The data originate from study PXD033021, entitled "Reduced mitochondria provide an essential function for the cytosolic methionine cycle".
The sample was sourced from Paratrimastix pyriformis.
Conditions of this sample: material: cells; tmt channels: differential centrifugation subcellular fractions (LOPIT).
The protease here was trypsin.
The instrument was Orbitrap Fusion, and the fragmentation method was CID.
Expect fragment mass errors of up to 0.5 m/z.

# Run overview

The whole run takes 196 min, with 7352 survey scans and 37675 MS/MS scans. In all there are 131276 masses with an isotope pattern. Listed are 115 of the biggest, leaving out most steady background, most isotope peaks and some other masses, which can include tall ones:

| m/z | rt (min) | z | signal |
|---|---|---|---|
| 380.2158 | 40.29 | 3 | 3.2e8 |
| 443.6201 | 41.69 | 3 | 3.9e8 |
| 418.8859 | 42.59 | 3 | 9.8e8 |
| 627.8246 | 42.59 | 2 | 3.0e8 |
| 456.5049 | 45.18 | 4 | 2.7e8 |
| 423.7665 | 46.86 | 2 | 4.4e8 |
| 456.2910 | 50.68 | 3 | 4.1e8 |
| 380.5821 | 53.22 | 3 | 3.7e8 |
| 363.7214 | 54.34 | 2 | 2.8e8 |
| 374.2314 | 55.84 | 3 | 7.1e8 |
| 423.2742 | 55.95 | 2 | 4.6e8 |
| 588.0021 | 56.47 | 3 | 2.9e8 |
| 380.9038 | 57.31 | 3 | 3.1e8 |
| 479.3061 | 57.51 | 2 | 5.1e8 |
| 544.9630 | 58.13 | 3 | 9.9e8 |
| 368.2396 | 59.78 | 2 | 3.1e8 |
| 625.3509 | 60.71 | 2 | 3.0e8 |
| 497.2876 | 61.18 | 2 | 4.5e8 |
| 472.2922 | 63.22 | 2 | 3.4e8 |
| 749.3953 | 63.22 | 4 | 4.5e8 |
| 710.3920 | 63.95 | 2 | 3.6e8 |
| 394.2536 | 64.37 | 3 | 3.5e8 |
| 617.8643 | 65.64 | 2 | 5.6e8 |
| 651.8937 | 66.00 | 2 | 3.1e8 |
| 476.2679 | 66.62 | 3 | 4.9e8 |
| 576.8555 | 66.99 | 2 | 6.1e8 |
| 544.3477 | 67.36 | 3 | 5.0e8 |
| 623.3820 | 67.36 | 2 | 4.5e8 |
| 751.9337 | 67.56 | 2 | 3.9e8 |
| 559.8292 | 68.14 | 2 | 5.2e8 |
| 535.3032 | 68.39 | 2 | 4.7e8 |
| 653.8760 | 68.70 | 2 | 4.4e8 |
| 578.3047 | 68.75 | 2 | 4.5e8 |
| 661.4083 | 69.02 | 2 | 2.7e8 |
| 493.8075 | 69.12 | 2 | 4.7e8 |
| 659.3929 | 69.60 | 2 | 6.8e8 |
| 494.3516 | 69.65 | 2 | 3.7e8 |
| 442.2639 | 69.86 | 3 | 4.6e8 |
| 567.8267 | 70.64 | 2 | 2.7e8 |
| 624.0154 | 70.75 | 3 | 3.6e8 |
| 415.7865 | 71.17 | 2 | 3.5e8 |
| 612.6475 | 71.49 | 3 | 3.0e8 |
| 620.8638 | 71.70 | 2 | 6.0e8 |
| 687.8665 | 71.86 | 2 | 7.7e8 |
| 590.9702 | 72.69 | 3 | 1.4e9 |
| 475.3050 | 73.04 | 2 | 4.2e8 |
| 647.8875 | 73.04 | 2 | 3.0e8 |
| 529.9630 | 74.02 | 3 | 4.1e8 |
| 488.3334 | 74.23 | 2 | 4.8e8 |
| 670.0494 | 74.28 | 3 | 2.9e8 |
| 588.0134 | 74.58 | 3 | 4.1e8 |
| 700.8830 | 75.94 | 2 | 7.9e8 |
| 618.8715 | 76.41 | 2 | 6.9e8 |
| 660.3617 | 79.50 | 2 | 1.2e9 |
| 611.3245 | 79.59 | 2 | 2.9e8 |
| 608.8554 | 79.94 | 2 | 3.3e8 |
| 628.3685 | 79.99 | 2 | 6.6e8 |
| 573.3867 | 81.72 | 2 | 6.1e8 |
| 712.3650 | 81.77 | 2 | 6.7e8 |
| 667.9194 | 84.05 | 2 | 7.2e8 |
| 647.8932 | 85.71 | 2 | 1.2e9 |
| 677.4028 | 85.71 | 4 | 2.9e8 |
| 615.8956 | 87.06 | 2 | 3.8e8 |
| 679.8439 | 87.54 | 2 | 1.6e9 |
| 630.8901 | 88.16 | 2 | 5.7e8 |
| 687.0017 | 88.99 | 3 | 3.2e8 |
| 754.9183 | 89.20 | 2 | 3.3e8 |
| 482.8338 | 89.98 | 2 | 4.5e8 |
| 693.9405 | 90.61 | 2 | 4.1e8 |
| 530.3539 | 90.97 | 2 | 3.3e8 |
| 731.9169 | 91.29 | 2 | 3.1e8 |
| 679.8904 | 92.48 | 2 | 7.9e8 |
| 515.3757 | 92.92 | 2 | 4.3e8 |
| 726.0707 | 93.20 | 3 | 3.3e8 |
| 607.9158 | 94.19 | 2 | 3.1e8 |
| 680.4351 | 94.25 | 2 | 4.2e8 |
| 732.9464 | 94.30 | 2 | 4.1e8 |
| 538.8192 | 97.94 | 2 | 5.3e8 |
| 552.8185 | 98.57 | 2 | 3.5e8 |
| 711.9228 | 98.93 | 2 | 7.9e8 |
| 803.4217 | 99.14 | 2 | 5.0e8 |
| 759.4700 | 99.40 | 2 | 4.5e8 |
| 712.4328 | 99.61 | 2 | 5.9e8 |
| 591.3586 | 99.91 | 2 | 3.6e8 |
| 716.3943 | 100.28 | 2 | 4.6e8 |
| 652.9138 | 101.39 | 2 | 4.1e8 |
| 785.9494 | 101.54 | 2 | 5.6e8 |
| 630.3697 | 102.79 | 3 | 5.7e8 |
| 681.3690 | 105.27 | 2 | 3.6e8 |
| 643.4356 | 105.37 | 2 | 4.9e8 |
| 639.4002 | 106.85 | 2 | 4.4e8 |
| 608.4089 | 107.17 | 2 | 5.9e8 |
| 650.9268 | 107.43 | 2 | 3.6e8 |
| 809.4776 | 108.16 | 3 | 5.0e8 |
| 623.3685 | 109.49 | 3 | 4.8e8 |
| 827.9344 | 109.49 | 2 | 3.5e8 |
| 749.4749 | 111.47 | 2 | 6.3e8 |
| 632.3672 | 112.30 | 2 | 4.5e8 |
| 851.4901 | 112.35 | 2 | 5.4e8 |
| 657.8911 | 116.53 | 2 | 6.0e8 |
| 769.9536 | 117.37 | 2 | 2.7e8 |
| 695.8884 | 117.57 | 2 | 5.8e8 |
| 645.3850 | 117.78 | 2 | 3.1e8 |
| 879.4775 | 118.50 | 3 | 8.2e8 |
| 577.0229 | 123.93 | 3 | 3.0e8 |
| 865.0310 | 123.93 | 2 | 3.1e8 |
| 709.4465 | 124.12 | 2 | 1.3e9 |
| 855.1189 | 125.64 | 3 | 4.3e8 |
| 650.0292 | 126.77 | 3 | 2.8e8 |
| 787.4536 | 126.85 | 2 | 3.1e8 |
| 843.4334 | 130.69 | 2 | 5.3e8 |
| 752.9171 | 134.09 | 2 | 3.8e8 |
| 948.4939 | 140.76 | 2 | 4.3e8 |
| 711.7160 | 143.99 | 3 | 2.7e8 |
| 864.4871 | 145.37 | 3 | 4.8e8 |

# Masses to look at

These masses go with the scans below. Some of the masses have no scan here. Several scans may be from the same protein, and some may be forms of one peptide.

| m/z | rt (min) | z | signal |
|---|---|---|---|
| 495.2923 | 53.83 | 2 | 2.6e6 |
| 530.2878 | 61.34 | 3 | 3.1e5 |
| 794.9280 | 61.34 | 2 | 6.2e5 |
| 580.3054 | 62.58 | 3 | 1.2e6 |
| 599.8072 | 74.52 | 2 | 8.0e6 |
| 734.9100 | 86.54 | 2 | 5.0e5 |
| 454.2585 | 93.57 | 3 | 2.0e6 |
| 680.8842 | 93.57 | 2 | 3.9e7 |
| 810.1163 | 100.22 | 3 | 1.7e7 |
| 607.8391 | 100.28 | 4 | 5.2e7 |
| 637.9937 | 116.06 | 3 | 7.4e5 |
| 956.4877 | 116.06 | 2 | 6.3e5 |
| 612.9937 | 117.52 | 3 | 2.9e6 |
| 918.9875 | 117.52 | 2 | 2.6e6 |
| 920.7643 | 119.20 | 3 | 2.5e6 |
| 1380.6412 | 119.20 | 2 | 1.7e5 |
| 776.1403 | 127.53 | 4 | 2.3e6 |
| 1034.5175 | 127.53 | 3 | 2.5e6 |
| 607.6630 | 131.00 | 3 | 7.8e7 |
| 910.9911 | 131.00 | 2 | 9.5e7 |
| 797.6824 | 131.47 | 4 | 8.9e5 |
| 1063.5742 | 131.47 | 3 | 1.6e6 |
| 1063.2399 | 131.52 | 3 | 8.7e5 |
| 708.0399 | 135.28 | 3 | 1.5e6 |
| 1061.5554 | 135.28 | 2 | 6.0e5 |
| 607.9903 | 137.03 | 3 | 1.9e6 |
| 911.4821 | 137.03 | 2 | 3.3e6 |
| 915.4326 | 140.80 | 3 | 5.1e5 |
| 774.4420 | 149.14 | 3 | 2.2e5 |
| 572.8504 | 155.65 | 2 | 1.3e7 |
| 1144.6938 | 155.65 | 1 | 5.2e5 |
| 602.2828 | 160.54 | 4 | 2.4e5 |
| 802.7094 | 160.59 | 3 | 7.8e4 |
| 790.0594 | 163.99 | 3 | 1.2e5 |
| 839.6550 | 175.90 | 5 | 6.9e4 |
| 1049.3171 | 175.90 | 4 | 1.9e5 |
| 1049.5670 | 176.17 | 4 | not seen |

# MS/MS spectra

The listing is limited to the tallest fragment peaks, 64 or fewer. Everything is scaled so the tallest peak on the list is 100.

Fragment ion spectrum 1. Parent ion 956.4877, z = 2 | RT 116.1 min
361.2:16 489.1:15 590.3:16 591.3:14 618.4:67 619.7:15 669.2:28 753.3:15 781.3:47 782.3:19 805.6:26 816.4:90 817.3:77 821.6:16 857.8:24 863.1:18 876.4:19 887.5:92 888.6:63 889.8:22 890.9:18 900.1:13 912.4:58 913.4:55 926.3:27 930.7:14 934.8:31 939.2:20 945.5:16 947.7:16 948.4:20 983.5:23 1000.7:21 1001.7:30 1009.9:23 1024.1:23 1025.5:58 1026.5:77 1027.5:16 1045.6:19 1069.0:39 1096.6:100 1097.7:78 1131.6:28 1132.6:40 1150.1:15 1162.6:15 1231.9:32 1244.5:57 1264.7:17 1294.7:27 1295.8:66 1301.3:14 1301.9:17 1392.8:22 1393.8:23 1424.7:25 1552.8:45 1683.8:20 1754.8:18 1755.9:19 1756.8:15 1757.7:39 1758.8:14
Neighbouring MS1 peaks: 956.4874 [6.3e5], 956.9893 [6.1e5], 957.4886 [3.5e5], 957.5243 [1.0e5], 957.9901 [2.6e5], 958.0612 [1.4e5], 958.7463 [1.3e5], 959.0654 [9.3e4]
Peak annotations:
y8: 816.4
y9: 887.5
y10: 1000.7
y11: 1131.6
y12: 1294.7
b1: 361.2
b2: 489.1
b3: 618.4
b4: 781.3
b5: 912.4
b6: 1025.5
b7: 1096.6
b9: 1264.7
b11: 1392.8
y10-NH3: 983.5
a3: 590.3
a4: 753.3
parent-H2O^2: 947.7
b4 M+1: 782.3
y9 M+1: 888.6
b7 M+1: 1097.7
b11 M+1: 1393.8
Best candidate: (+229.16)-MQEYMIAPAGAPTFR [high]

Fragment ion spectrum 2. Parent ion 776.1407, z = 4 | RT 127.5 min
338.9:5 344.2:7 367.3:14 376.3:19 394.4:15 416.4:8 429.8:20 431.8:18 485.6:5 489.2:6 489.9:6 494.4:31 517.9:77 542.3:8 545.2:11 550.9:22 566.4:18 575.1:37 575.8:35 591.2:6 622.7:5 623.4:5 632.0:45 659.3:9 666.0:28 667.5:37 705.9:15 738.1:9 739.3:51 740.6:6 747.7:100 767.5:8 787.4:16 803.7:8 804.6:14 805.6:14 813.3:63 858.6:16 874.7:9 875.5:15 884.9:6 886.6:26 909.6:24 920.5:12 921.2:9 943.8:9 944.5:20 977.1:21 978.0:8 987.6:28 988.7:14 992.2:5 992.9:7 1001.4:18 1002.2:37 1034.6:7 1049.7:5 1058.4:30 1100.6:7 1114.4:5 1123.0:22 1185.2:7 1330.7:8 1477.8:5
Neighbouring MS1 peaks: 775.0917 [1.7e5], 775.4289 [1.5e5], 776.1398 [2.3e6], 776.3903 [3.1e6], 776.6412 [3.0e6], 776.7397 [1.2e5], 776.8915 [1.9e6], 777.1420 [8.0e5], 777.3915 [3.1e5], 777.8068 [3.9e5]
Peak annotations:
y1: 376.3
y2^2: 367.3
y3^2: 431.8
y5^2: 517.9
y6^2: 575.8
y7^2: 632.0
y8^2: 667.5
y9^2: 747.7
y10^2: 813.3
y11^2: 886.6
y13^2: 1001.4
y14^2: 1058.4
y14^3: 705.9
y15^2: 1123.0
b2: 416.4
b3: 545.2
b4: 659.3
b5: 787.4
b5^2: 394.4
b6: 858.6
b6^2: 429.8
b7: 987.6
b7^2: 494.4
b8: 1100.6
b8^2: 550.9
b10: 1330.7
b10^2: 666.0
b11: 1477.8
b11^2: 739.3
b13^2: 884.9
b14^2: 920.5
b15^2: 977.1
b19^2: 1185.2
b7 M+1: 988.7
Best candidate: (+229.16)-SVENQAELDDFMC(+57.02)ALDGDEK(+229.16)K(+229.16) [high]

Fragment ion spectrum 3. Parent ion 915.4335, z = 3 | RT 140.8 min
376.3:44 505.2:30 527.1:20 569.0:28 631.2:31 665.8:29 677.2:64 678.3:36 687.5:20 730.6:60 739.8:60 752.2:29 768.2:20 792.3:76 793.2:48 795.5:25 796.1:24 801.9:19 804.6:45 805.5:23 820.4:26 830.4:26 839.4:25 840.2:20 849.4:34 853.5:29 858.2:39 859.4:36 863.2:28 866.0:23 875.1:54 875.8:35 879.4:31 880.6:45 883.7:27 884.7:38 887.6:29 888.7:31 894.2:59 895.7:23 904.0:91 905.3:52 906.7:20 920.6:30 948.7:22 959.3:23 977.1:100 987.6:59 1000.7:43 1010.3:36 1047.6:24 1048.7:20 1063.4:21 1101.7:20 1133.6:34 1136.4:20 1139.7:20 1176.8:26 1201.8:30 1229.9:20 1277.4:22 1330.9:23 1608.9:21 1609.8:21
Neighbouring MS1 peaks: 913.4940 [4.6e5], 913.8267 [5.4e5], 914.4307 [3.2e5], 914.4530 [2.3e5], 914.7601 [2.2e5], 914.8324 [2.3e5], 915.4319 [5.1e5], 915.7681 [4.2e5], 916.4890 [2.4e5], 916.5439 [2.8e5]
Against scan 2, the neutral mass is about 357.26 Da lighter. Recurring here: that scan's b6, b7, b10^2, b11^2, b13^2, b14^2, b15^2 and y1. Shifted by that mass, divided by the ion's charge: scan 2's y9^2 to 569.0 (y8^2 here), y14^2 to 879.4 (y13^2 here).
Peak annotations:
y1: 376.3
y2: 505.2
y4: 677.2
y5: 792.3
y6: 905.3
y8: 1136.4
y8^2: 569.0
y13^2: 879.4
b6: 858.2
b7: 987.6
b10^2: 665.8
b11^2: 739.8
b12: 1608.9
b12^2: 804.6
b13^2: 884.7
b14^2: 920.6
b15^2: 977.1
b17^2: 1063.4
b3-H2O: 527.1
a6: 830.4
y7-NH3 or a7: 959.3
y4 M+1: 678.3
y5 M+1: 793.2
b12 M+1: 1609.8
Best candidate: (+229.16)-SVENQAELDDFMC(+57.02)ALDGDEK(+229.16) [fairly high]

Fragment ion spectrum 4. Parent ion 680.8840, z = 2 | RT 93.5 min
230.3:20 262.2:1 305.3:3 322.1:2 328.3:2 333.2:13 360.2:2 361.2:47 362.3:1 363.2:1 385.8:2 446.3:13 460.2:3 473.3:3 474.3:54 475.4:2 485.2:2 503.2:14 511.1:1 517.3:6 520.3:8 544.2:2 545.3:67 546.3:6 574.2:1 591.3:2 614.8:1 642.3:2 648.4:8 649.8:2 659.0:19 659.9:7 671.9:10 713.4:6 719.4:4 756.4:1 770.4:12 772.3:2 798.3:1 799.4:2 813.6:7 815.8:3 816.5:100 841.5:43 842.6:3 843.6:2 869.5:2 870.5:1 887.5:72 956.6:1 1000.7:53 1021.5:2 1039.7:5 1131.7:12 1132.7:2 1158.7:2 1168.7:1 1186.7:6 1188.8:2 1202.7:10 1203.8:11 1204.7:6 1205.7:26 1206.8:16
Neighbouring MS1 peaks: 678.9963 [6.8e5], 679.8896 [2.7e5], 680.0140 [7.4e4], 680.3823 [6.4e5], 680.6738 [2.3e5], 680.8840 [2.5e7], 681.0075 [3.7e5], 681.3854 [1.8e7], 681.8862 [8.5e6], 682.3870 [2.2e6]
Against scan 1, the neutral mass is about 551.21 Da lighter. The peaks in common include that scan's b1, y8, y9 and y10. Shifted by that mass: that scan's b6 to 474.3 (b2 here), b7 to 545.3 (b3 here), b9 to 713.4 (b5 here), b11 to 841.5 (b7 here).
Peak annotations:
y4: 520.3
y5: 591.3
y6: 648.4
y7: 719.4
y7^2: 360.2
y8: 816.5
y9: 887.5
y10: 1000.7
b1: 361.2
b2: 474.3
b3: 545.3
b4: 642.3
b5: 713.4
b6: 770.4
b7: 841.5
b9: 1039.7
b10: 1186.7
y2-NH3: 305.3
y4-NH3: 503.2
y8-NH3: 799.4
y9-H2O: 869.5
b10-H2O: 1168.7
a1: 333.2
a2: 446.3
a3: 517.3
a7: 813.6
parent-H2O^2: 671.9
b1 M+1: 362.3
b2 M+1: 475.4
b3 M+1: 546.3
b7 M+1: 842.6
Best candidate: (+229.16)-MIAPAGAPTFR [high]

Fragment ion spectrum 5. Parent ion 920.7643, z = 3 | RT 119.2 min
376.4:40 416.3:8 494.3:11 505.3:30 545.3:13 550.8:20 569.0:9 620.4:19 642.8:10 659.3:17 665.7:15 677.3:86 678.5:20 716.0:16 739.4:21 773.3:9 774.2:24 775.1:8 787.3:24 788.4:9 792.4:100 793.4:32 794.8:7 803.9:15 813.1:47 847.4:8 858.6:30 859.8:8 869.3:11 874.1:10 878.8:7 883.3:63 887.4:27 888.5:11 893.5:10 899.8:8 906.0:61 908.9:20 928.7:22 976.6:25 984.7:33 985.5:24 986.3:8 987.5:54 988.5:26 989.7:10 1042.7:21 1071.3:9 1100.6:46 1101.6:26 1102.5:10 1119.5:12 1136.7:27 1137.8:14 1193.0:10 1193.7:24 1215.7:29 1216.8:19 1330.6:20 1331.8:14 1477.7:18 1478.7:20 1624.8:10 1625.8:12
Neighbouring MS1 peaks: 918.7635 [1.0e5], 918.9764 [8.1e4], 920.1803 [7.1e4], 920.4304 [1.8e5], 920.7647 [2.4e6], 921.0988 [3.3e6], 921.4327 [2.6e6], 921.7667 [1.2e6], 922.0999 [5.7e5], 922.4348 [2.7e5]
Relative to scan 3, this peptide measures about 15.99 Da heavier. The peaks in common include scan 3's b6, b11^2, y1, y2, y4, y5, y8 and y8^2. Moved by the same mass, divided by the ion's charge: scan 3's b12 to 1624.8, b14^2 to 928.7, b15^2 to 984.7, b17^2 to 1071.3.
Peak annotations:
y1: 376.4
y2: 505.3
y3: 620.4
y4: 677.3
y5: 792.4
y7: 976.6
y8: 1136.7
y8^2: 569.0
y10^2: 716.0
y11^2: 773.3
b2: 416.3
b3: 545.3
b4: 659.3
b5: 787.3
b6: 858.6
b8: 1100.6
b9: 1215.7
b10: 1330.6
b11: 1477.7
b11^2: 739.4
b12: 1624.8
b12^2: 813.1
b14^2: 928.7
b15^2: 984.7
b17^2: 1071.3
b19^2: 1193.0
b12-H2O^2: 803.9
y13^2 or y6-H2O: 887.4
b7 or y15^2: 987.5
b16^2 or y16-H2O^2: 1042.7
y8-NH3 or b18-H2O^2: 1119.5
y4 M+1: 678.5
b5 M+1: 788.4
y5 M+1: 793.4
b8 M+1: 1101.6
y8 M+1: 1137.8
b9 M+1: 1216.8
b10 M+1: 1331.8
b11 M+1: 1478.7
b12 M+1: 1625.8
Best candidate: (+229.16)-SVENQAELDDFM(+15.99)C(+57.02)ALDGDEK(+229.16) [high]

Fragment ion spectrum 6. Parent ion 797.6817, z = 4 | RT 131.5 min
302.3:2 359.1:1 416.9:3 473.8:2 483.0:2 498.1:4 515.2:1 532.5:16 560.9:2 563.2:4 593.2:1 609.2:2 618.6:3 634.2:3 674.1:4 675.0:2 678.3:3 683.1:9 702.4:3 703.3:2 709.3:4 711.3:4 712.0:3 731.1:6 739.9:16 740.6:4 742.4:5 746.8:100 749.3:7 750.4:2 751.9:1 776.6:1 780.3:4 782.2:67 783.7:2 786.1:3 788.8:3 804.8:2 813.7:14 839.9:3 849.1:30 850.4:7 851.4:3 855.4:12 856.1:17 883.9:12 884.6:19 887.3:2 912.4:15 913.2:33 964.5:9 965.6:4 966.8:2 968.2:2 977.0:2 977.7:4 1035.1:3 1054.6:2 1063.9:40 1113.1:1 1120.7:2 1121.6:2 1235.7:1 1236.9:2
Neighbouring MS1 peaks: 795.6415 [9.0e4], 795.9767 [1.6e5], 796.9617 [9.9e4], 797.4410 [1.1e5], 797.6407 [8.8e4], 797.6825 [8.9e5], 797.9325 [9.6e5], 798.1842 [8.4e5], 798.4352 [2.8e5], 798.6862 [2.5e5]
Peak annotations:
y11^2: 746.8
y12^2: 782.2
y13^2: 855.4
y14^2: 883.9
y15^2: 912.4
y16^2: 977.0
b3: 563.2
b4: 678.3
b5: 749.3
b6: 850.4
b7: 964.5
b8^2: 532.5
b11^2: 683.1
b13^2: 739.9
b14^2: 813.7
b15^2: 849.1
b15-H2O^2: 839.9
b5 M+1: 750.4
b6 M+1: 851.4
b7 M+1: 965.6
Best candidate: (+229.16)-YGIDATNVGDEGGFAPPIVDVK(+229.16)EPLR [high]

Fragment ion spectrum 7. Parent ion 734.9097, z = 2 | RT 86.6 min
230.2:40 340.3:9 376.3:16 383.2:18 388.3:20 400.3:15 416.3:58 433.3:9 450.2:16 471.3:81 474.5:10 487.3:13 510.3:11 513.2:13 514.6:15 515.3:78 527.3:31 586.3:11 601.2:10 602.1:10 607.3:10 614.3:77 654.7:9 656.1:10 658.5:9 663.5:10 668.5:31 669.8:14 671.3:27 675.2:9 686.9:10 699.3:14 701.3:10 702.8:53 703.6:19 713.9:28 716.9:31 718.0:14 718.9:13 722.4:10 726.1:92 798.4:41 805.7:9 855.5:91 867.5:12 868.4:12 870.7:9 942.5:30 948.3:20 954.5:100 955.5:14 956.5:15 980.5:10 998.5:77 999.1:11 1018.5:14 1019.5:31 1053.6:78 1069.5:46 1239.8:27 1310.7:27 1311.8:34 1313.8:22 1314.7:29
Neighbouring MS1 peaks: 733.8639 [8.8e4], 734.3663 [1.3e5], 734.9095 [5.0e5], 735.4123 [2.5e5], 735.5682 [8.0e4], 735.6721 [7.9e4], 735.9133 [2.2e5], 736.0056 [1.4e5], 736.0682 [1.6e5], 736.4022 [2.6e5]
Peak annotations:
y3: 400.3
y4: 471.3
y6: 701.3
y7: 798.4
y8: 855.5
y9: 954.5
y10: 1053.6
y10^2: 527.3
b1: 416.3
b2: 515.3
b3: 614.3
b4: 671.3
b7: 998.5
b8: 1069.5
y3-NH3: 383.2
b7-H2O: 980.5
a1: 388.3
a2: 487.3
a3: 586.3
parent-H2O^2: 726.1
y9 M+1: 955.5
Best candidate: (+229.16)-WVVGPTEAPQR [high]

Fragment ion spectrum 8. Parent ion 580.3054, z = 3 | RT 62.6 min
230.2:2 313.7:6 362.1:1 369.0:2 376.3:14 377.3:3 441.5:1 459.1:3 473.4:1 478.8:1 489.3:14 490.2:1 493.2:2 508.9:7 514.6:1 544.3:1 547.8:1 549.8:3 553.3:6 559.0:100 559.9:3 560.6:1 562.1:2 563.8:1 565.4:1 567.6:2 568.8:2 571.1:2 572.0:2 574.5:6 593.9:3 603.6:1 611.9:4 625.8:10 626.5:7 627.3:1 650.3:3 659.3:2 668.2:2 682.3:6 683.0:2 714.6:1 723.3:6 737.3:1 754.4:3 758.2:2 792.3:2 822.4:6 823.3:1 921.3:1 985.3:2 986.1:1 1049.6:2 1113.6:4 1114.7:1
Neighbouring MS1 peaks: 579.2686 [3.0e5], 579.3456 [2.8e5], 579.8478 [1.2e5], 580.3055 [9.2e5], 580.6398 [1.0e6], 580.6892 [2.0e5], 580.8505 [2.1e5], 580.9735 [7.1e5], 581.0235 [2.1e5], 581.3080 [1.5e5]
Peak annotations:
y1: 376.3
y2: 489.3
y3: 626.5
y3^2: 313.7
y4: 754.4
y6^2: 508.9
b4: 723.3
b5: 822.4
b6: 985.3
b7: 1113.6
b8^2: 625.8
parent-H2O^3: 574.5
y2 M+1: 490.2
y3 M+1: 627.3
b5 M+1: 823.3
b6 M+1: 986.1
b7 M+1: 1114.7
Best candidate: (+229.16)-M(+15.99)GC(+57.02)EVYQHLK(+229.16) [high]

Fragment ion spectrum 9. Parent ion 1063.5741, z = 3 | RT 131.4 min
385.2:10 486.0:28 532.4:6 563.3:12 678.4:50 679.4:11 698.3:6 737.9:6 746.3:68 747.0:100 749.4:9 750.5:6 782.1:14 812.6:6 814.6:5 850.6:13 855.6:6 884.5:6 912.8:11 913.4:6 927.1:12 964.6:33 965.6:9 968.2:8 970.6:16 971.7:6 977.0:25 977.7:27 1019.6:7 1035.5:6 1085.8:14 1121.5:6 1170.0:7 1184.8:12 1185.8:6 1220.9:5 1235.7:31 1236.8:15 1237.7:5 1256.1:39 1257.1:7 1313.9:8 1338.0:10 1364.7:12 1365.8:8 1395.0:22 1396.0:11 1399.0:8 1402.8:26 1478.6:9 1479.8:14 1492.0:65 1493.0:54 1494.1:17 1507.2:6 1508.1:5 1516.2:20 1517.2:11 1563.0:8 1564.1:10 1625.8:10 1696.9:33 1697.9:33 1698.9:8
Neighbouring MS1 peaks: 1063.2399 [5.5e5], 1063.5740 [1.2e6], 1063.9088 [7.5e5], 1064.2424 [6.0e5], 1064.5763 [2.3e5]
Peak annotations:
y3: 385.2
y6: 970.6
y6^2: 486.0
y7: 1085.8
y8: 1184.8
y10: 1395.0
y10^2: 698.3
y11: 1492.0
y12: 1563.0
y12^2: 782.1
y13^2: 855.6
y14^2: 884.5
y15^2: 912.8
y16^2: 977.0
y20^2: 1170.0
y22^2: 1256.1
b3: 563.3
b4: 678.4
b5: 749.4
b6: 850.6
b7: 964.6
b8^2: 532.4
b10: 1235.7
b11: 1364.7
b13: 1478.6
b14: 1625.8
b15: 1696.9
b22^2: 1338.0
y16-H2O^2: 968.2
b4 M+1: 679.4
b7 M+1: 965.6
y6 M+1: 971.7
y8 M+1: 1185.8
b10 M+1: 1236.8
b11 M+1: 1365.8
y10 M+1: 1396.0
y11 M+1: 1493.0
y12 M+1: 1564.1
b15 M+1: 1697.9
Best candidate: (+229.16)-YGIDATNVGDEGGFAPPIVDVK(+229.16)EPLR at M+1 [fairly high]; or (+229.16)-YGIDATN(+0.98)VGDEGGFAPPIVDVK(+229.16)EPLR [very low]
Deamidation and a 13C precursor both add about 1 Da.

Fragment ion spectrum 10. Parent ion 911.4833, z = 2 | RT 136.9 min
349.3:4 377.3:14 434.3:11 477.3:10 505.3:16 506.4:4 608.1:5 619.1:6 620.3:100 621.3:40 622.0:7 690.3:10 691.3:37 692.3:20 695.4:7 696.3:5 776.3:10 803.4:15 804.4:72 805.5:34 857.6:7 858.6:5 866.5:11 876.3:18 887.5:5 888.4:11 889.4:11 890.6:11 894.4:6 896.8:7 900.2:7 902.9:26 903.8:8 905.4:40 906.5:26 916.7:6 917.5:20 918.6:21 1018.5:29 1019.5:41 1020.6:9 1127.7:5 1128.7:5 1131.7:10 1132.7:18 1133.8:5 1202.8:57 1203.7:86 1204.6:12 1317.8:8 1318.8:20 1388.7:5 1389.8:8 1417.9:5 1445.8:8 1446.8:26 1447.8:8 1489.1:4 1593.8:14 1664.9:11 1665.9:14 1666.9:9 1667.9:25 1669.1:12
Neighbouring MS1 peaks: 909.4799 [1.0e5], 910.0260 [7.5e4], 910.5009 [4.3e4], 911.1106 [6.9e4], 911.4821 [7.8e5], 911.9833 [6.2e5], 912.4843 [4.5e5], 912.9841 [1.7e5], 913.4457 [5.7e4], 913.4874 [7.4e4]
Peak annotations:
y6: 695.4
y8: 905.4
y9: 1018.5
y10: 1131.7
y11: 1202.8
y13: 1388.7
y14: 1445.8
b1: 377.3
b2: 434.3
b3: 505.3
b4: 620.3
b5: 691.3
b6: 804.4
b7: 917.5
b9: 1127.7
y8-H2O: 887.5
y8-NH3: 888.4
a1: 349.3
a3 or y4: 477.3
b3 M+1: 506.4
b4 M+1: 621.3
b5 M+1: 692.3
b6 M+1: 805.5
y8 M+1: 906.5
Best candidate: (+229.16)-FGAN(+0.98)AILPISMAAC(+57.02)R [high]

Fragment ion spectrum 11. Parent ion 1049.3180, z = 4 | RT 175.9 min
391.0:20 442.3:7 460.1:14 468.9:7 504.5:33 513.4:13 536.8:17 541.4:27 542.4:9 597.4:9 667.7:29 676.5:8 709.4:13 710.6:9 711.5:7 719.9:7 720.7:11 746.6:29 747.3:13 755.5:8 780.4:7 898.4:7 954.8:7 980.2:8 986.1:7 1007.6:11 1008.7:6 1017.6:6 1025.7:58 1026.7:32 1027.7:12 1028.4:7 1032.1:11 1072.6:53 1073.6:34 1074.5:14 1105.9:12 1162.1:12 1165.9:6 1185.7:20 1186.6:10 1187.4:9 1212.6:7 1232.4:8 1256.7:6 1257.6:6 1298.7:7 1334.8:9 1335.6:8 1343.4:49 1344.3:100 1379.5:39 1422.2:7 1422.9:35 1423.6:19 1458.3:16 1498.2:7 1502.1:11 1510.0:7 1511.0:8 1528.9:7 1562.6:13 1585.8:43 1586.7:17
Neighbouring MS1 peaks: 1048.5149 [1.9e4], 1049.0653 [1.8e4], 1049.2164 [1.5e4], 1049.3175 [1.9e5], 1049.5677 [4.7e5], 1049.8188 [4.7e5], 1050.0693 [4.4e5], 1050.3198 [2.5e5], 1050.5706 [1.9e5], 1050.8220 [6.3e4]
Peak annotations:
y9: 1072.6
y9^2: 536.8
y10: 1185.7
y11: 1256.7
y14: 1528.9
y25^2: 1343.4
y27^2: 1422.2
y31^2: 1585.8
b2: 442.3
b3: 541.4
b5: 709.4
b6: 780.4
b6^2: 391.0
b8: 954.8
b9: 1025.7
b11^2: 597.4
b13^2: 676.5
b14^2: 719.9
b15: 1510.0
b15^2: 755.5
b22^2: 1162.1
b9-H2O: 1007.6
a3: 513.4
b3 M+1: 542.4
b9-H2O M+1: 1008.7
b9 M+1: 1026.7
y9 M+1: 1073.6
y10 M+1: 1186.6
y11 M+1: 1257.6
b15 M+1: 1511.0
Best candidate: (+229.16)-VLVPAASSAPASASAPFLTQLITGSVNGTALPQC(+57.02)LAQAER [fairly high]

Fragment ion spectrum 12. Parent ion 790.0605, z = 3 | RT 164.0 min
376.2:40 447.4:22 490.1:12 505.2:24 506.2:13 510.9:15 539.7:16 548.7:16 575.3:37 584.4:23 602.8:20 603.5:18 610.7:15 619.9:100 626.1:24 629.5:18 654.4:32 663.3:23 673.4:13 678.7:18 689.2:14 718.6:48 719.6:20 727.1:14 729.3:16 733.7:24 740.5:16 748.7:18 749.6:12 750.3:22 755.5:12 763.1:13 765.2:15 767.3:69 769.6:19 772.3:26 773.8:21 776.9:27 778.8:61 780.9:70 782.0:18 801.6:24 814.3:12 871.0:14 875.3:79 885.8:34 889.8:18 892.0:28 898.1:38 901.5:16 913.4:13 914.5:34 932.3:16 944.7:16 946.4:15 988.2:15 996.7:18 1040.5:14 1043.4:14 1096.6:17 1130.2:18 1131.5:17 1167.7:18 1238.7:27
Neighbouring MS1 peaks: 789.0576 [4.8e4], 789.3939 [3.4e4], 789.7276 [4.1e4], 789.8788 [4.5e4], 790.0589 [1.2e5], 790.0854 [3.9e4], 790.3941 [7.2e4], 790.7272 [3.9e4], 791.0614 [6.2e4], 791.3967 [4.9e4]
Peak annotations:
y1: 376.2
y2: 505.2
y4: 767.3
y5: 914.5
y6: 1043.4
b2: 490.1
b3: 603.5
b7: 1096.6
b8: 1167.7
b8^2: 584.4
b9: 1238.7
b9^2: 619.9
b10^2: 663.3
b12^2: 801.6
b13^2: 875.3
b14^2: 932.3
y4-NH3: 750.3
b10-H2O^2: 654.4
a3 or b8-H2O^2: 575.3
Best candidate: (+229.16)-IFIC(+57.02)MDSAASEFFDEK(+229.16) [high]

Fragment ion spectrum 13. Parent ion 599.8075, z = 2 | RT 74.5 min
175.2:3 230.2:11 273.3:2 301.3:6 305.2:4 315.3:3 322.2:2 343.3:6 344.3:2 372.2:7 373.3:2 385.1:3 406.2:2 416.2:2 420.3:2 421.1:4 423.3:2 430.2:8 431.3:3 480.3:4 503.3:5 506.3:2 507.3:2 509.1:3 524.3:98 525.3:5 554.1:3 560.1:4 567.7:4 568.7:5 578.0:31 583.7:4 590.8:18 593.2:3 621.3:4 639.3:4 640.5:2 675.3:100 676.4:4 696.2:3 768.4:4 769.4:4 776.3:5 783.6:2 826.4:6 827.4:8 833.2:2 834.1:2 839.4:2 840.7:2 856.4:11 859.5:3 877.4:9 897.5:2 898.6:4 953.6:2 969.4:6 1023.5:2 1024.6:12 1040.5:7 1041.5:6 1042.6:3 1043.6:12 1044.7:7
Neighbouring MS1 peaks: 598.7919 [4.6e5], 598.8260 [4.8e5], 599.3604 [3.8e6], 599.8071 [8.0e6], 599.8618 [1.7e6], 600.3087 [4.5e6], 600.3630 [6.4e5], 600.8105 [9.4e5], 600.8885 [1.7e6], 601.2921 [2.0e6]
Peak annotations:
y1: 175.2
y2: 322.2
y3: 423.3
y4: 524.3
y5: 639.3
y6: 696.2
y7: 856.4
b1: 343.3
b2: 503.3
b4: 675.3
b5: 776.3
b6: 877.4
b7: 1024.6
y2-NH3: 305.2
y4-H2O: 506.3
y5-H2O: 621.3
y7-NH3: 839.4
b6-H2O: 859.5
a1: 315.3
parent-H2O^2: 590.8
y4 M+1: 525.3
y5 M+1: 640.5
b4 M+1: 676.4
Best candidate: (+229.16)-LC(+57.02)GN(+0.98)TTFR [high]

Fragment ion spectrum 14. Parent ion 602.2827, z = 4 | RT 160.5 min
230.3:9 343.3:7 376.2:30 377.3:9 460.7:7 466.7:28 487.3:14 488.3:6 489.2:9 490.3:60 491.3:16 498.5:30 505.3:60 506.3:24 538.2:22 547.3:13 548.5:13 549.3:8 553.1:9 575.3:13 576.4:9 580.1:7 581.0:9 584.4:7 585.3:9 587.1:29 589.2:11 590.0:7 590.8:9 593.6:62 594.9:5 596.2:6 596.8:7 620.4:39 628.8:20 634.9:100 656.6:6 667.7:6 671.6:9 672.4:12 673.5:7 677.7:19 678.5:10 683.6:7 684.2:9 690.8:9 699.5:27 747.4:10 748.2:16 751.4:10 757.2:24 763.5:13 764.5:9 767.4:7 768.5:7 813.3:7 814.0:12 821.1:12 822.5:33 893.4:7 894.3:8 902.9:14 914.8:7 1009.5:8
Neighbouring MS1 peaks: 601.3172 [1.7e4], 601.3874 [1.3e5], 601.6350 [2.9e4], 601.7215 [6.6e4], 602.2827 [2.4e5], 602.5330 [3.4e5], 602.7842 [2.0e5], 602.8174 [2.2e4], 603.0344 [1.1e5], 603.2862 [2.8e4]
Compared with scan 12, the neutral mass is about 37.94 Da heavier. The peaks in common include that scan's b2, b8^2, y1, y2 and y4.
Peak annotations:
y1: 376.2
y2: 505.3
y4: 767.4
y10^2: 699.5
y12^2: 822.5
b1: 343.3
b2: 490.3
b4: 763.5
b6: 1009.5
b8^2: 584.4
y2-H2O: 487.3
y12-H2O^2: 813.3
y13-H2O^2: 893.4
b8-H2O^2 or a3: 575.3
y3 or y8^2: 620.4
y1 M+1: 377.3
b2 M+1: 491.3
y2 M+1: 506.3
Best candidate: (+229.16)-IFIC(+57.02)MDSAASEFFDEK(+229.16) + a calcium ion in place of two protons (+37.947 Da) (site open) [fairly high]

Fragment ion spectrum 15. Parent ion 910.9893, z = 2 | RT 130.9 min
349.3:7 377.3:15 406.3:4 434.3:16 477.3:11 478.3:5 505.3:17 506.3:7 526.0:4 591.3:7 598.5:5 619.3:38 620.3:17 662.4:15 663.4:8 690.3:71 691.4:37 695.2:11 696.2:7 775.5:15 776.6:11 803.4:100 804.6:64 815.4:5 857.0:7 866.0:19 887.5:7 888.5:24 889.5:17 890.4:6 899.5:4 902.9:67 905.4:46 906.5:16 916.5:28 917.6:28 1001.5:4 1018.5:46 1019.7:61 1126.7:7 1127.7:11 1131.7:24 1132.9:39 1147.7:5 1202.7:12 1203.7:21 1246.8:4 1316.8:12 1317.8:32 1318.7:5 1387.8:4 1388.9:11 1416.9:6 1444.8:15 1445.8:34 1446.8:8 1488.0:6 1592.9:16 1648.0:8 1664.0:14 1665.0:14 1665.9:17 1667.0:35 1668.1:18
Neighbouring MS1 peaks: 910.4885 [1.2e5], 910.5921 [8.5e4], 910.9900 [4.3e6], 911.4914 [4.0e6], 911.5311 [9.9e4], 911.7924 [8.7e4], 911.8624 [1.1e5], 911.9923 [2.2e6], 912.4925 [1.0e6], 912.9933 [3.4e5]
Compared with scan 10, this peptide measures about 0.99 Da lighter. Shared peaks include scan 10's b1, b2, b3, y6, y8, y9, y10 and y11.
Peak annotations:
y6: 695.2
y8: 905.4
y9: 1018.5
y10: 1131.7
y11: 1202.7
y14: 1444.8
b1: 377.3
b2: 434.3
b3: 505.3
b4: 619.3
b5: 690.3
b6: 803.4
b7: 916.5
b9: 1126.7
y8-H2O: 887.5
y9-NH3: 1001.5
b7-NH3: 899.5
a1: 349.3
a5: 662.4
a6: 775.5
a3 or y4: 477.3
y12 or a11: 1316.8
parent-NH3^2: 902.9
b3 M+1: 506.3
b4 M+1: 620.3
b5 M+1: 691.4
b6 M+1: 804.6
y8 M+1: 906.5
Best candidate: (+229.16)-FGANAILPISMAAC(+57.02)R [high]

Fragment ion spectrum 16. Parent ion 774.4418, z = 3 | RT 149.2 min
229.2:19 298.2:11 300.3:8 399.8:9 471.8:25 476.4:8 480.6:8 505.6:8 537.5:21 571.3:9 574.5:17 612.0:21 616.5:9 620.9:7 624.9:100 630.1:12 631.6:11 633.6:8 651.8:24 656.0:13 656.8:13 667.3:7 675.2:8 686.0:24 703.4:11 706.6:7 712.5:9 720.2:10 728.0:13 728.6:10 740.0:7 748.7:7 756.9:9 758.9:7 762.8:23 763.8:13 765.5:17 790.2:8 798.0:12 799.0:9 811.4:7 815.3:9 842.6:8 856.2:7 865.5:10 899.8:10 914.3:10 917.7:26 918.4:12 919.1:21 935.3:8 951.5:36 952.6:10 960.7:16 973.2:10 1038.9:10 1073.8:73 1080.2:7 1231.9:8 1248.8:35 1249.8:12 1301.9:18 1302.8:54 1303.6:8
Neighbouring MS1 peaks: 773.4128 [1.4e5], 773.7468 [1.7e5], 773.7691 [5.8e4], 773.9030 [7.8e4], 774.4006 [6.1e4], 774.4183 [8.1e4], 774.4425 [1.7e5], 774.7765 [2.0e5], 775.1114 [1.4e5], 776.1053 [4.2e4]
Peak annotations:
y5: 571.3
y9: 951.5
y9^2: 476.4
y12: 1248.8
y12^2: 624.9
b5: 703.4
b8: 960.7
b9: 1073.8
b12^2: 686.0
b11-H2O^2: 633.6
a4: 574.5
y9 M+1: 952.6
y12 M+1: 1249.8
Best candidate: (+229.16)-AMGITLSGIPLSPDPAPVLSR [fairly high]

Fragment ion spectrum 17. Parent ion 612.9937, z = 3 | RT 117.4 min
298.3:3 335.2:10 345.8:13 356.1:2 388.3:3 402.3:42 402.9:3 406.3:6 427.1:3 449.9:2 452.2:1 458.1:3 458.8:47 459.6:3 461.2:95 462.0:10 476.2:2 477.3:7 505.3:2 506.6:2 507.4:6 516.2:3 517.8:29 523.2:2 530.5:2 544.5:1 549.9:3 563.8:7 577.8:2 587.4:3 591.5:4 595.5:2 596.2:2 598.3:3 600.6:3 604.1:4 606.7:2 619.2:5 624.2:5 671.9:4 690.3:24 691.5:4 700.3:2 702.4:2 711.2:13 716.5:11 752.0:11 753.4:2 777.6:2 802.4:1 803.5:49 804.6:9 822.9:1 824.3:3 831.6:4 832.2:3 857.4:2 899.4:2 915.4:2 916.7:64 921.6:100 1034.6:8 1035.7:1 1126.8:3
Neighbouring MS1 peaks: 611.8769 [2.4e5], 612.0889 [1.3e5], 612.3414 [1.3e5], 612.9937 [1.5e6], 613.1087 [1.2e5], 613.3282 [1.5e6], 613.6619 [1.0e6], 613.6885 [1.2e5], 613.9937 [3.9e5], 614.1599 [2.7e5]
Compared with scan 15, this peptide measures about 16.00 Da heavier. Recurring here: scan 15's b4, b5, b6, b7 and b9. Moved by the same mass: scan 15's y6 to 711.2, y8 to 921.6, y9 to 1034.6.
Peak annotations:
y2: 335.2
y5: 624.2
y6: 711.2
y7: 824.3
y8: 921.6
y8^2: 461.2
y9: 1034.6
y9^2: 517.8
y13^2: 702.4
b4: 619.2
b5: 690.3
b5^2: 345.8
b6: 803.5
b6^2: 402.3
b7: 916.7
b7^2: 458.8
b8^2: 507.4
b9: 1126.8
b12^2: 716.5
b13^2: 752.0
b11-H2O^2: 671.9
b6 M+1: 804.6
y9 M+1: 1035.7
Best candidate: (+229.16)-FGANAILPISM(+15.99)AAC(+57.02)R [high]

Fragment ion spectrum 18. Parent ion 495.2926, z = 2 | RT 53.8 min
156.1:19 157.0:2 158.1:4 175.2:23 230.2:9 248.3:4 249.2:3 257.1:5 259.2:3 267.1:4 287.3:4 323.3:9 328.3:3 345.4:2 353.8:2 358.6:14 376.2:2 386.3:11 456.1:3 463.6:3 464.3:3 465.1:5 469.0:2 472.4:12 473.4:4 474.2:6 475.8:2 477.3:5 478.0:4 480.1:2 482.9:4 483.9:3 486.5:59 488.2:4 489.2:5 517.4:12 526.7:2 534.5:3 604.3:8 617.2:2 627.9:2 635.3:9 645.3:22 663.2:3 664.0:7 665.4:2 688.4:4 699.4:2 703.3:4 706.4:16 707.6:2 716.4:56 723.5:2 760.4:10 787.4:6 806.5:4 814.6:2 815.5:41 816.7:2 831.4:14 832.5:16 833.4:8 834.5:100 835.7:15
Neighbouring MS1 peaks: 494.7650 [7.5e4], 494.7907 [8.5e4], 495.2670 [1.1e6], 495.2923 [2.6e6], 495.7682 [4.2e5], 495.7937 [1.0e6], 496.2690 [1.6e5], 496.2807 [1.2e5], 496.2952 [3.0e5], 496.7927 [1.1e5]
Peak annotations:
y1: 175.2
y3: 345.4
y5: 604.3
y6: 703.3
b1: 287.3
b2: 386.3
b3: 517.4
b4: 645.3
b5: 716.4
b6: 815.5
y1-NH3: 158.1
y2-NH3: 257.1
y3-NH3: 328.3
b5-NH3: 699.4
a1: 259.2
a3: 489.2
parent-H2O^2: 486.5
Best candidate: (+229.16)-GVMQAVR [high]

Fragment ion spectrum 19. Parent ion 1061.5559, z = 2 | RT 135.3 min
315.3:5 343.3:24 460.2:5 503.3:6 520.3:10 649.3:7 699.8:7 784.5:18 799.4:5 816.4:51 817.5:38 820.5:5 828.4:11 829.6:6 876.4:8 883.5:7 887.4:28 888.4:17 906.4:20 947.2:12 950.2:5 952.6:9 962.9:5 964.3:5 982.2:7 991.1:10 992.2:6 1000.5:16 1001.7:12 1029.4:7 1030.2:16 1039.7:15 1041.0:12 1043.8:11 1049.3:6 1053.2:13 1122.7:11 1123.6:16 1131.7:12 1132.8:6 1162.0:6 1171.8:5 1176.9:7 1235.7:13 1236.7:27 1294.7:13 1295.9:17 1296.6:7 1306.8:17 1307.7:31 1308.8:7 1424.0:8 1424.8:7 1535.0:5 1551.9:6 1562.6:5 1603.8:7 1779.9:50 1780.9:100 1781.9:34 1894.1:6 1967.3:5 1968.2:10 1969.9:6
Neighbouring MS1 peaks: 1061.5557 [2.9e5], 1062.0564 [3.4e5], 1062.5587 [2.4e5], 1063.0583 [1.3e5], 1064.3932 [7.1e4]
Against scan 1, this peptide measures about 210.14 Da heavier. Shared peaks include that scan's y8, y9, y10, y11 and y12. Shifted by that mass: scan 1's b3 to 828.4 (b5 here), b5 to 1122.7 (b7 here), b6 to 1235.7 (b8 here), b7 to 1306.8 (b9 here).
Peak annotations:
y4: 520.3
y8: 816.4
y9: 887.4
y10: 1000.5
y11: 1131.7
y12: 1294.7
y14: 1551.9
y16: 1779.9
b1: 343.3
b5: 828.4
b7: 1122.7
b8: 1235.7
b9: 1306.8
y4-NH3: 503.3
y8-NH3: 799.4
a1: 315.3
y9 M+1: 888.4
y10 M+1: 1001.7
y11 M+1: 1132.8
Best candidate: (+229.16)-LPMQEYMIAPAGAPTFR [high]

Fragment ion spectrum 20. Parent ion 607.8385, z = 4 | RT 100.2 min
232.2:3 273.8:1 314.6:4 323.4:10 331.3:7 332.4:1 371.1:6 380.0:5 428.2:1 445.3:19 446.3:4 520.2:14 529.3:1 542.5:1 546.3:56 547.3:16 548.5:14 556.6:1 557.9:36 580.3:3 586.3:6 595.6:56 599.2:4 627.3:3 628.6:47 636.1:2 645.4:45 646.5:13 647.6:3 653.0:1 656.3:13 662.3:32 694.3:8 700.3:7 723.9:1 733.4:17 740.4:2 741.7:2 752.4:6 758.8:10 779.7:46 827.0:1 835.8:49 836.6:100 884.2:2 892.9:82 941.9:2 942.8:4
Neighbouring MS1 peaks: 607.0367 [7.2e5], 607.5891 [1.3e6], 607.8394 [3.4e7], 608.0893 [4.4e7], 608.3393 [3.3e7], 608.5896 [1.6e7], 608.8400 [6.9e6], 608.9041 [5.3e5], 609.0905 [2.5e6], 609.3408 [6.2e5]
Peak annotations:
y2: 232.2
y3: 331.3
y4: 445.3
y5: 546.3
y6: 645.4
y6^2: 323.4
y7^2: 380.0
b8^2: 586.3
b9^2: 636.1
b12^2: 779.7
b12^3: 520.2
b13^2: 835.8
b13^3: 557.9
b14^2: 892.9
b14^3: 595.6
b15^3: 628.6
b16^3: 662.3
b18^3: 733.4
y5 M+1: 547.3
y6 M+1: 646.5
Best candidate: (+229.16)-MIPHHVQVVGDDLLVTNVGR [high]

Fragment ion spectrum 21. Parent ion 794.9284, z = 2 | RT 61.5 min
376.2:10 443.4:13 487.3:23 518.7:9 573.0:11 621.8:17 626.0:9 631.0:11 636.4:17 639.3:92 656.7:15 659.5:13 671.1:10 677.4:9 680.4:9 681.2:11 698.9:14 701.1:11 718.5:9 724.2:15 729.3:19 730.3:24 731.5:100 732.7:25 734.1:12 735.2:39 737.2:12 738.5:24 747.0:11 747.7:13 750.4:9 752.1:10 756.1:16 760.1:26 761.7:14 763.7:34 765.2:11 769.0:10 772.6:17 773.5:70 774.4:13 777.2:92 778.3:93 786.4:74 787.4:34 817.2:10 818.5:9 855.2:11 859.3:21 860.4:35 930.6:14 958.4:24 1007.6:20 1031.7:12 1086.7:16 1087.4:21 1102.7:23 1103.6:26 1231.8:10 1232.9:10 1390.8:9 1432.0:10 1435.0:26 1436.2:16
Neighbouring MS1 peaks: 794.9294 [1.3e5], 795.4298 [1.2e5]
Peak annotations:
y8: 930.6
y9: 1031.7
y10: 1102.7
y11: 1231.8
b2: 487.3
b4: 659.5
b7: 958.4
b5 or y6: 730.3
y7 or b6: 859.3
Best candidate: (+229.16)-QEATAEVQITNR [fairly high]

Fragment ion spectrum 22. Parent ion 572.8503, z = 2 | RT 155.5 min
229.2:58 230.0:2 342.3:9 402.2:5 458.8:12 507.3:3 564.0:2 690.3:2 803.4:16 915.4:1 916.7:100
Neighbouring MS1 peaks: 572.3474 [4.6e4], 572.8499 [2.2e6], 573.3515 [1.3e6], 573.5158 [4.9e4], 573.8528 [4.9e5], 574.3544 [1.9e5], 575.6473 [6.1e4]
Relative to scan 15, the neutral mass is about 676.28 Da lighter. Recurring here: that scan's b5, b6 and b7. Shifted by that mass: scan 15's y8 to 229.2 (y2 here), y9 to 342.3 (y3 here).
Peak annotations:
y2: 229.2
y3: 342.3
b5: 690.3
b6: 803.4
b7: 916.7
Best candidate: (+229.16)-FGANAILPI [fairly high]

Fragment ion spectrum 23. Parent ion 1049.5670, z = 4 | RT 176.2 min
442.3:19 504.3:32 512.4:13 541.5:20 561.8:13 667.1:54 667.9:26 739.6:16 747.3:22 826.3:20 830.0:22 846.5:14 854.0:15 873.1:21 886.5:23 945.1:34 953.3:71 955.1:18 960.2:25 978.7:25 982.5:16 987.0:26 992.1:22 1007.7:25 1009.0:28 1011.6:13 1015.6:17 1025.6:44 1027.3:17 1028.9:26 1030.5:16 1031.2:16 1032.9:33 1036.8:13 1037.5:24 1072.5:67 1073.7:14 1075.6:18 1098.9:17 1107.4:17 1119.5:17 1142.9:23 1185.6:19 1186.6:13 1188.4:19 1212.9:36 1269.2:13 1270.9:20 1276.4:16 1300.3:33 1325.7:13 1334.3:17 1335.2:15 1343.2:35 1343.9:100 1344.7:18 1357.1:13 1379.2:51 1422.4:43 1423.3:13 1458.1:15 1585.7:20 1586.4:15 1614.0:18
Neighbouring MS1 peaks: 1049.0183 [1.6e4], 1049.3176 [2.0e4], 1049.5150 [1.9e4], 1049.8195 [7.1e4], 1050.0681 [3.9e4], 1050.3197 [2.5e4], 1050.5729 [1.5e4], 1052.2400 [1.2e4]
Peak annotations:
y9: 1072.5
y10: 1185.6
y17^2: 886.5
y25^2: 1343.2
y26^2: 1379.2
y27^2: 1422.4
y28^2: 1458.1
y31^2: 1585.7
b2: 442.3
b3: 541.5
b9: 1025.6
b9-H2O: 1007.7
y9 M+1: 1073.7
y10 M+1: 1186.6
Best candidate: (+229.16)-VLVPAASSAPASASAPFLTQLITGSVNGTALPQC(+57.02)LAQAER at M+1 [fairly high]

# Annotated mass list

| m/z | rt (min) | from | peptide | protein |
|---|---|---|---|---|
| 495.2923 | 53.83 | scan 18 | (+229.16)-GVMQAVR | phosphopyruvate hydratase (A0SNX4) |
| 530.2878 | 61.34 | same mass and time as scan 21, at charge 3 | (+229.16)-QEATAEVQITNR | Hydrocephalus-inducing protein (A0ABQ8UX09) |
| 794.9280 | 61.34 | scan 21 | (+229.16)-QEATAEVQITNR | Hydrocephalus-inducing protein (A0ABQ8UX09) |
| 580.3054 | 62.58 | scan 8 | (+229.16)-M(+15.99)GC(+57.02)EVYQHLK(+229.16) | phosphopyruvate hydratase (A0SNX4) |
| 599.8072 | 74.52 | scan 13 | (+229.16)-LC(+57.02)GN(+0.98)TTFR | phosphopyruvate hydratase (A0SNX4) |
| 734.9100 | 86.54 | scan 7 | (+229.16)-WVVGPTEAPQR | Hydrocephalus-inducing protein (A0ABQ8UX09) |
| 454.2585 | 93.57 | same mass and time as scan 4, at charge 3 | (+229.16)-MIAPAGAPTFR | phosphopyruvate hydratase (A0SNX4) |
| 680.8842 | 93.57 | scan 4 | (+229.16)-MIAPAGAPTFR | phosphopyruvate hydratase (A0SNX4) |
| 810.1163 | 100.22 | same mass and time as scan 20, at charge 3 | (+229.16)-MIPHHVQVVGDDLLVTNVGR | phosphopyruvate hydratase (A0SNX4) |
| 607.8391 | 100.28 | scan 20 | (+229.16)-MIPHHVQVVGDDLLVTNVGR | phosphopyruvate hydratase (A0SNX4) |
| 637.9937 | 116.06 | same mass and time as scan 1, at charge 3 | (+229.16)-MQEYMIAPAGAPTFR | phosphopyruvate hydratase (A0SNX4) |
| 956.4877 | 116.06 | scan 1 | (+229.16)-MQEYMIAPAGAPTFR | phosphopyruvate hydratase (A0SNX4) |
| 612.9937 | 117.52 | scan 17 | (+229.16)-FGANAILPISM(+15.99)AAC(+57.02)R | phosphopyruvate hydratase (A0SNX4) |
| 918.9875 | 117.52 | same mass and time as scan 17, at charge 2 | (+229.16)-FGANAILPISM(+15.99)AAC(+57.02)R | phosphopyruvate hydratase (A0SNX4) |
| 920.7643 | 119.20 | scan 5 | (+229.16)-SVENQAELDDFM(+15.99)C(+57.02)ALDGDEK(+229.16) | phosphopyruvate hydratase (A0SNX4) |
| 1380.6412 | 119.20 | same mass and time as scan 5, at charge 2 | (+229.16)-SVENQAELDDFM(+15.99)C(+57.02)ALDGDEK(+229.16) | phosphopyruvate hydratase (A0SNX4) |
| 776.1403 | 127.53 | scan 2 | (+229.16)-SVENQAELDDFMC(+57.02)ALDGDEK(+229.16)K(+229.16) | phosphopyruvate hydratase (A0SNX4) |
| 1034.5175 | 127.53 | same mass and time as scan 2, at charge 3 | (+229.16)-SVENQAELDDFMC(+57.02)ALDGDEK(+229.16)K(+229.16) | phosphopyruvate hydratase (A0SNX4) |
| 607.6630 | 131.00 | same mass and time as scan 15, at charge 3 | (+229.16)-FGANAILPISMAAC(+57.02)R | phosphopyruvate hydratase (A0SNX4) |
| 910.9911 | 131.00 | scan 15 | (+229.16)-FGANAILPISMAAC(+57.02)R | phosphopyruvate hydratase (A0SNX4) |
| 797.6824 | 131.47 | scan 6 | (+229.16)-YGIDATNVGDEGGFAPPIVDVK(+229.16)EPLR | phosphopyruvate hydratase (A0SNX4) |
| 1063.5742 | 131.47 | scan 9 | (+229.16)-YGIDATNVGDEGGFAPPIVDVK(+229.16)EPLR at M+1 | phosphopyruvate hydratase (A0SNX4) |
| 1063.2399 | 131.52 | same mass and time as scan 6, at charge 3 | (+229.16)-YGIDATNVGDEGGFAPPIVDVK(+229.16)EPLR | phosphopyruvate hydratase (A0SNX4) |
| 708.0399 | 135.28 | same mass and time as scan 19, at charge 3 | (+229.16)-LPMQEYMIAPAGAPTFR | phosphopyruvate hydratase (A0SNX4) |
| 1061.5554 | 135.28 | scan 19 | (+229.16)-LPMQEYMIAPAGAPTFR | phosphopyruvate hydratase (A0SNX4) |
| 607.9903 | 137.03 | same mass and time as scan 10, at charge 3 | (+229.16)-FGAN(+0.98)AILPISMAAC(+57.02)R | phosphopyruvate hydratase (A0SNX4) |
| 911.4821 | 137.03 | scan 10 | (+229.16)-FGAN(+0.98)AILPISMAAC(+57.02)R | phosphopyruvate hydratase (A0SNX4) |
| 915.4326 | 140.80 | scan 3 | (+229.16)-SVENQAELDDFMC(+57.02)ALDGDEK(+229.16) | phosphopyruvate hydratase (A0SNX4) |
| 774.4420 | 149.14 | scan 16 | (+229.16)-AMGITLSGIPLSPDPAPVLSR | Hydrocephalus-inducing protein (A0ABQ8UX09) |
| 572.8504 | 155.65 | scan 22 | (+229.16)-FGANAILPI | phosphopyruvate hydratase (A0SNX4) |
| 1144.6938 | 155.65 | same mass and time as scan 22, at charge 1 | (+229.16)-FGANAILPI | phosphopyruvate hydratase (A0SNX4) |
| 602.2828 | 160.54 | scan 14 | (+229.16)-IFIC(+57.02)MDSAASEFFDEK(+229.16) and a calcium ion in place of two protons (+37.947 Da), position not fixed by the fragments | phosphopyruvate hydratase (A0SNX4) |
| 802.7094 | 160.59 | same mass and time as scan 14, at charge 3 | (+229.16)-IFIC(+57.02)MDSAASEFFDEK(+229.16) with a calcium ion in place of two protons (+37.947 Da) (unlocalised) | phosphopyruvate hydratase (A0SNX4) |
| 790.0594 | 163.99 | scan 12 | (+229.16)-IFIC(+57.02)MDSAASEFFDEK(+229.16) | phosphopyruvate hydratase (A0SNX4) |
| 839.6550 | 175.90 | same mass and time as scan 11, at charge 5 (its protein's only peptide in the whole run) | (+229.16)-VLVPAASSAPASASAPFLTQLITGSVNGTALPQC(+57.02)LAQAER | Uroporphyrinogen-III synthase (A0ABQ8UAR6) (rests on one peptide) |
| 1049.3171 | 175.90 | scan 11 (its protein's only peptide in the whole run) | (+229.16)-VLVPAASSAPASASAPFLTQLITGSVNGTALPQC(+57.02)LAQAER | Uroporphyrinogen-III synthase (A0ABQ8UAR6) (rests on one peptide) |
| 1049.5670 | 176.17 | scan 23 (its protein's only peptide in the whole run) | (+229.16)-VLVPAASSAPASASAPFLTQLITGSVNGTALPQC(+57.02)LAQAER at M+1 | Uroporphyrinogen-III synthase (A0ABQ8UAR6) (rests on one peptide) |

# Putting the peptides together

- Scans 1, 2, 3, 4, 5, 6, 8, 9, 10, 12, 13, 14, 15, 17, 18, 19, 20 and 22: 13 peptides of phosphopyruvate hydratase (PAPYR_1396, A0SNX4). These scans cover residues 62-68, 82-102, 105-119, 136-143, 162-178, 183-192, 199-224, 239-254 and 312-331 of its 440 residues.
- Scans 7, 16 and 21: 3 peptides of Hydrocephalus-inducing protein (PAPYR_1595, A0ABQ8UX09). These scans cover residues 1554-1564, 1832-1852 and 2094-2105 of its 2640 residues.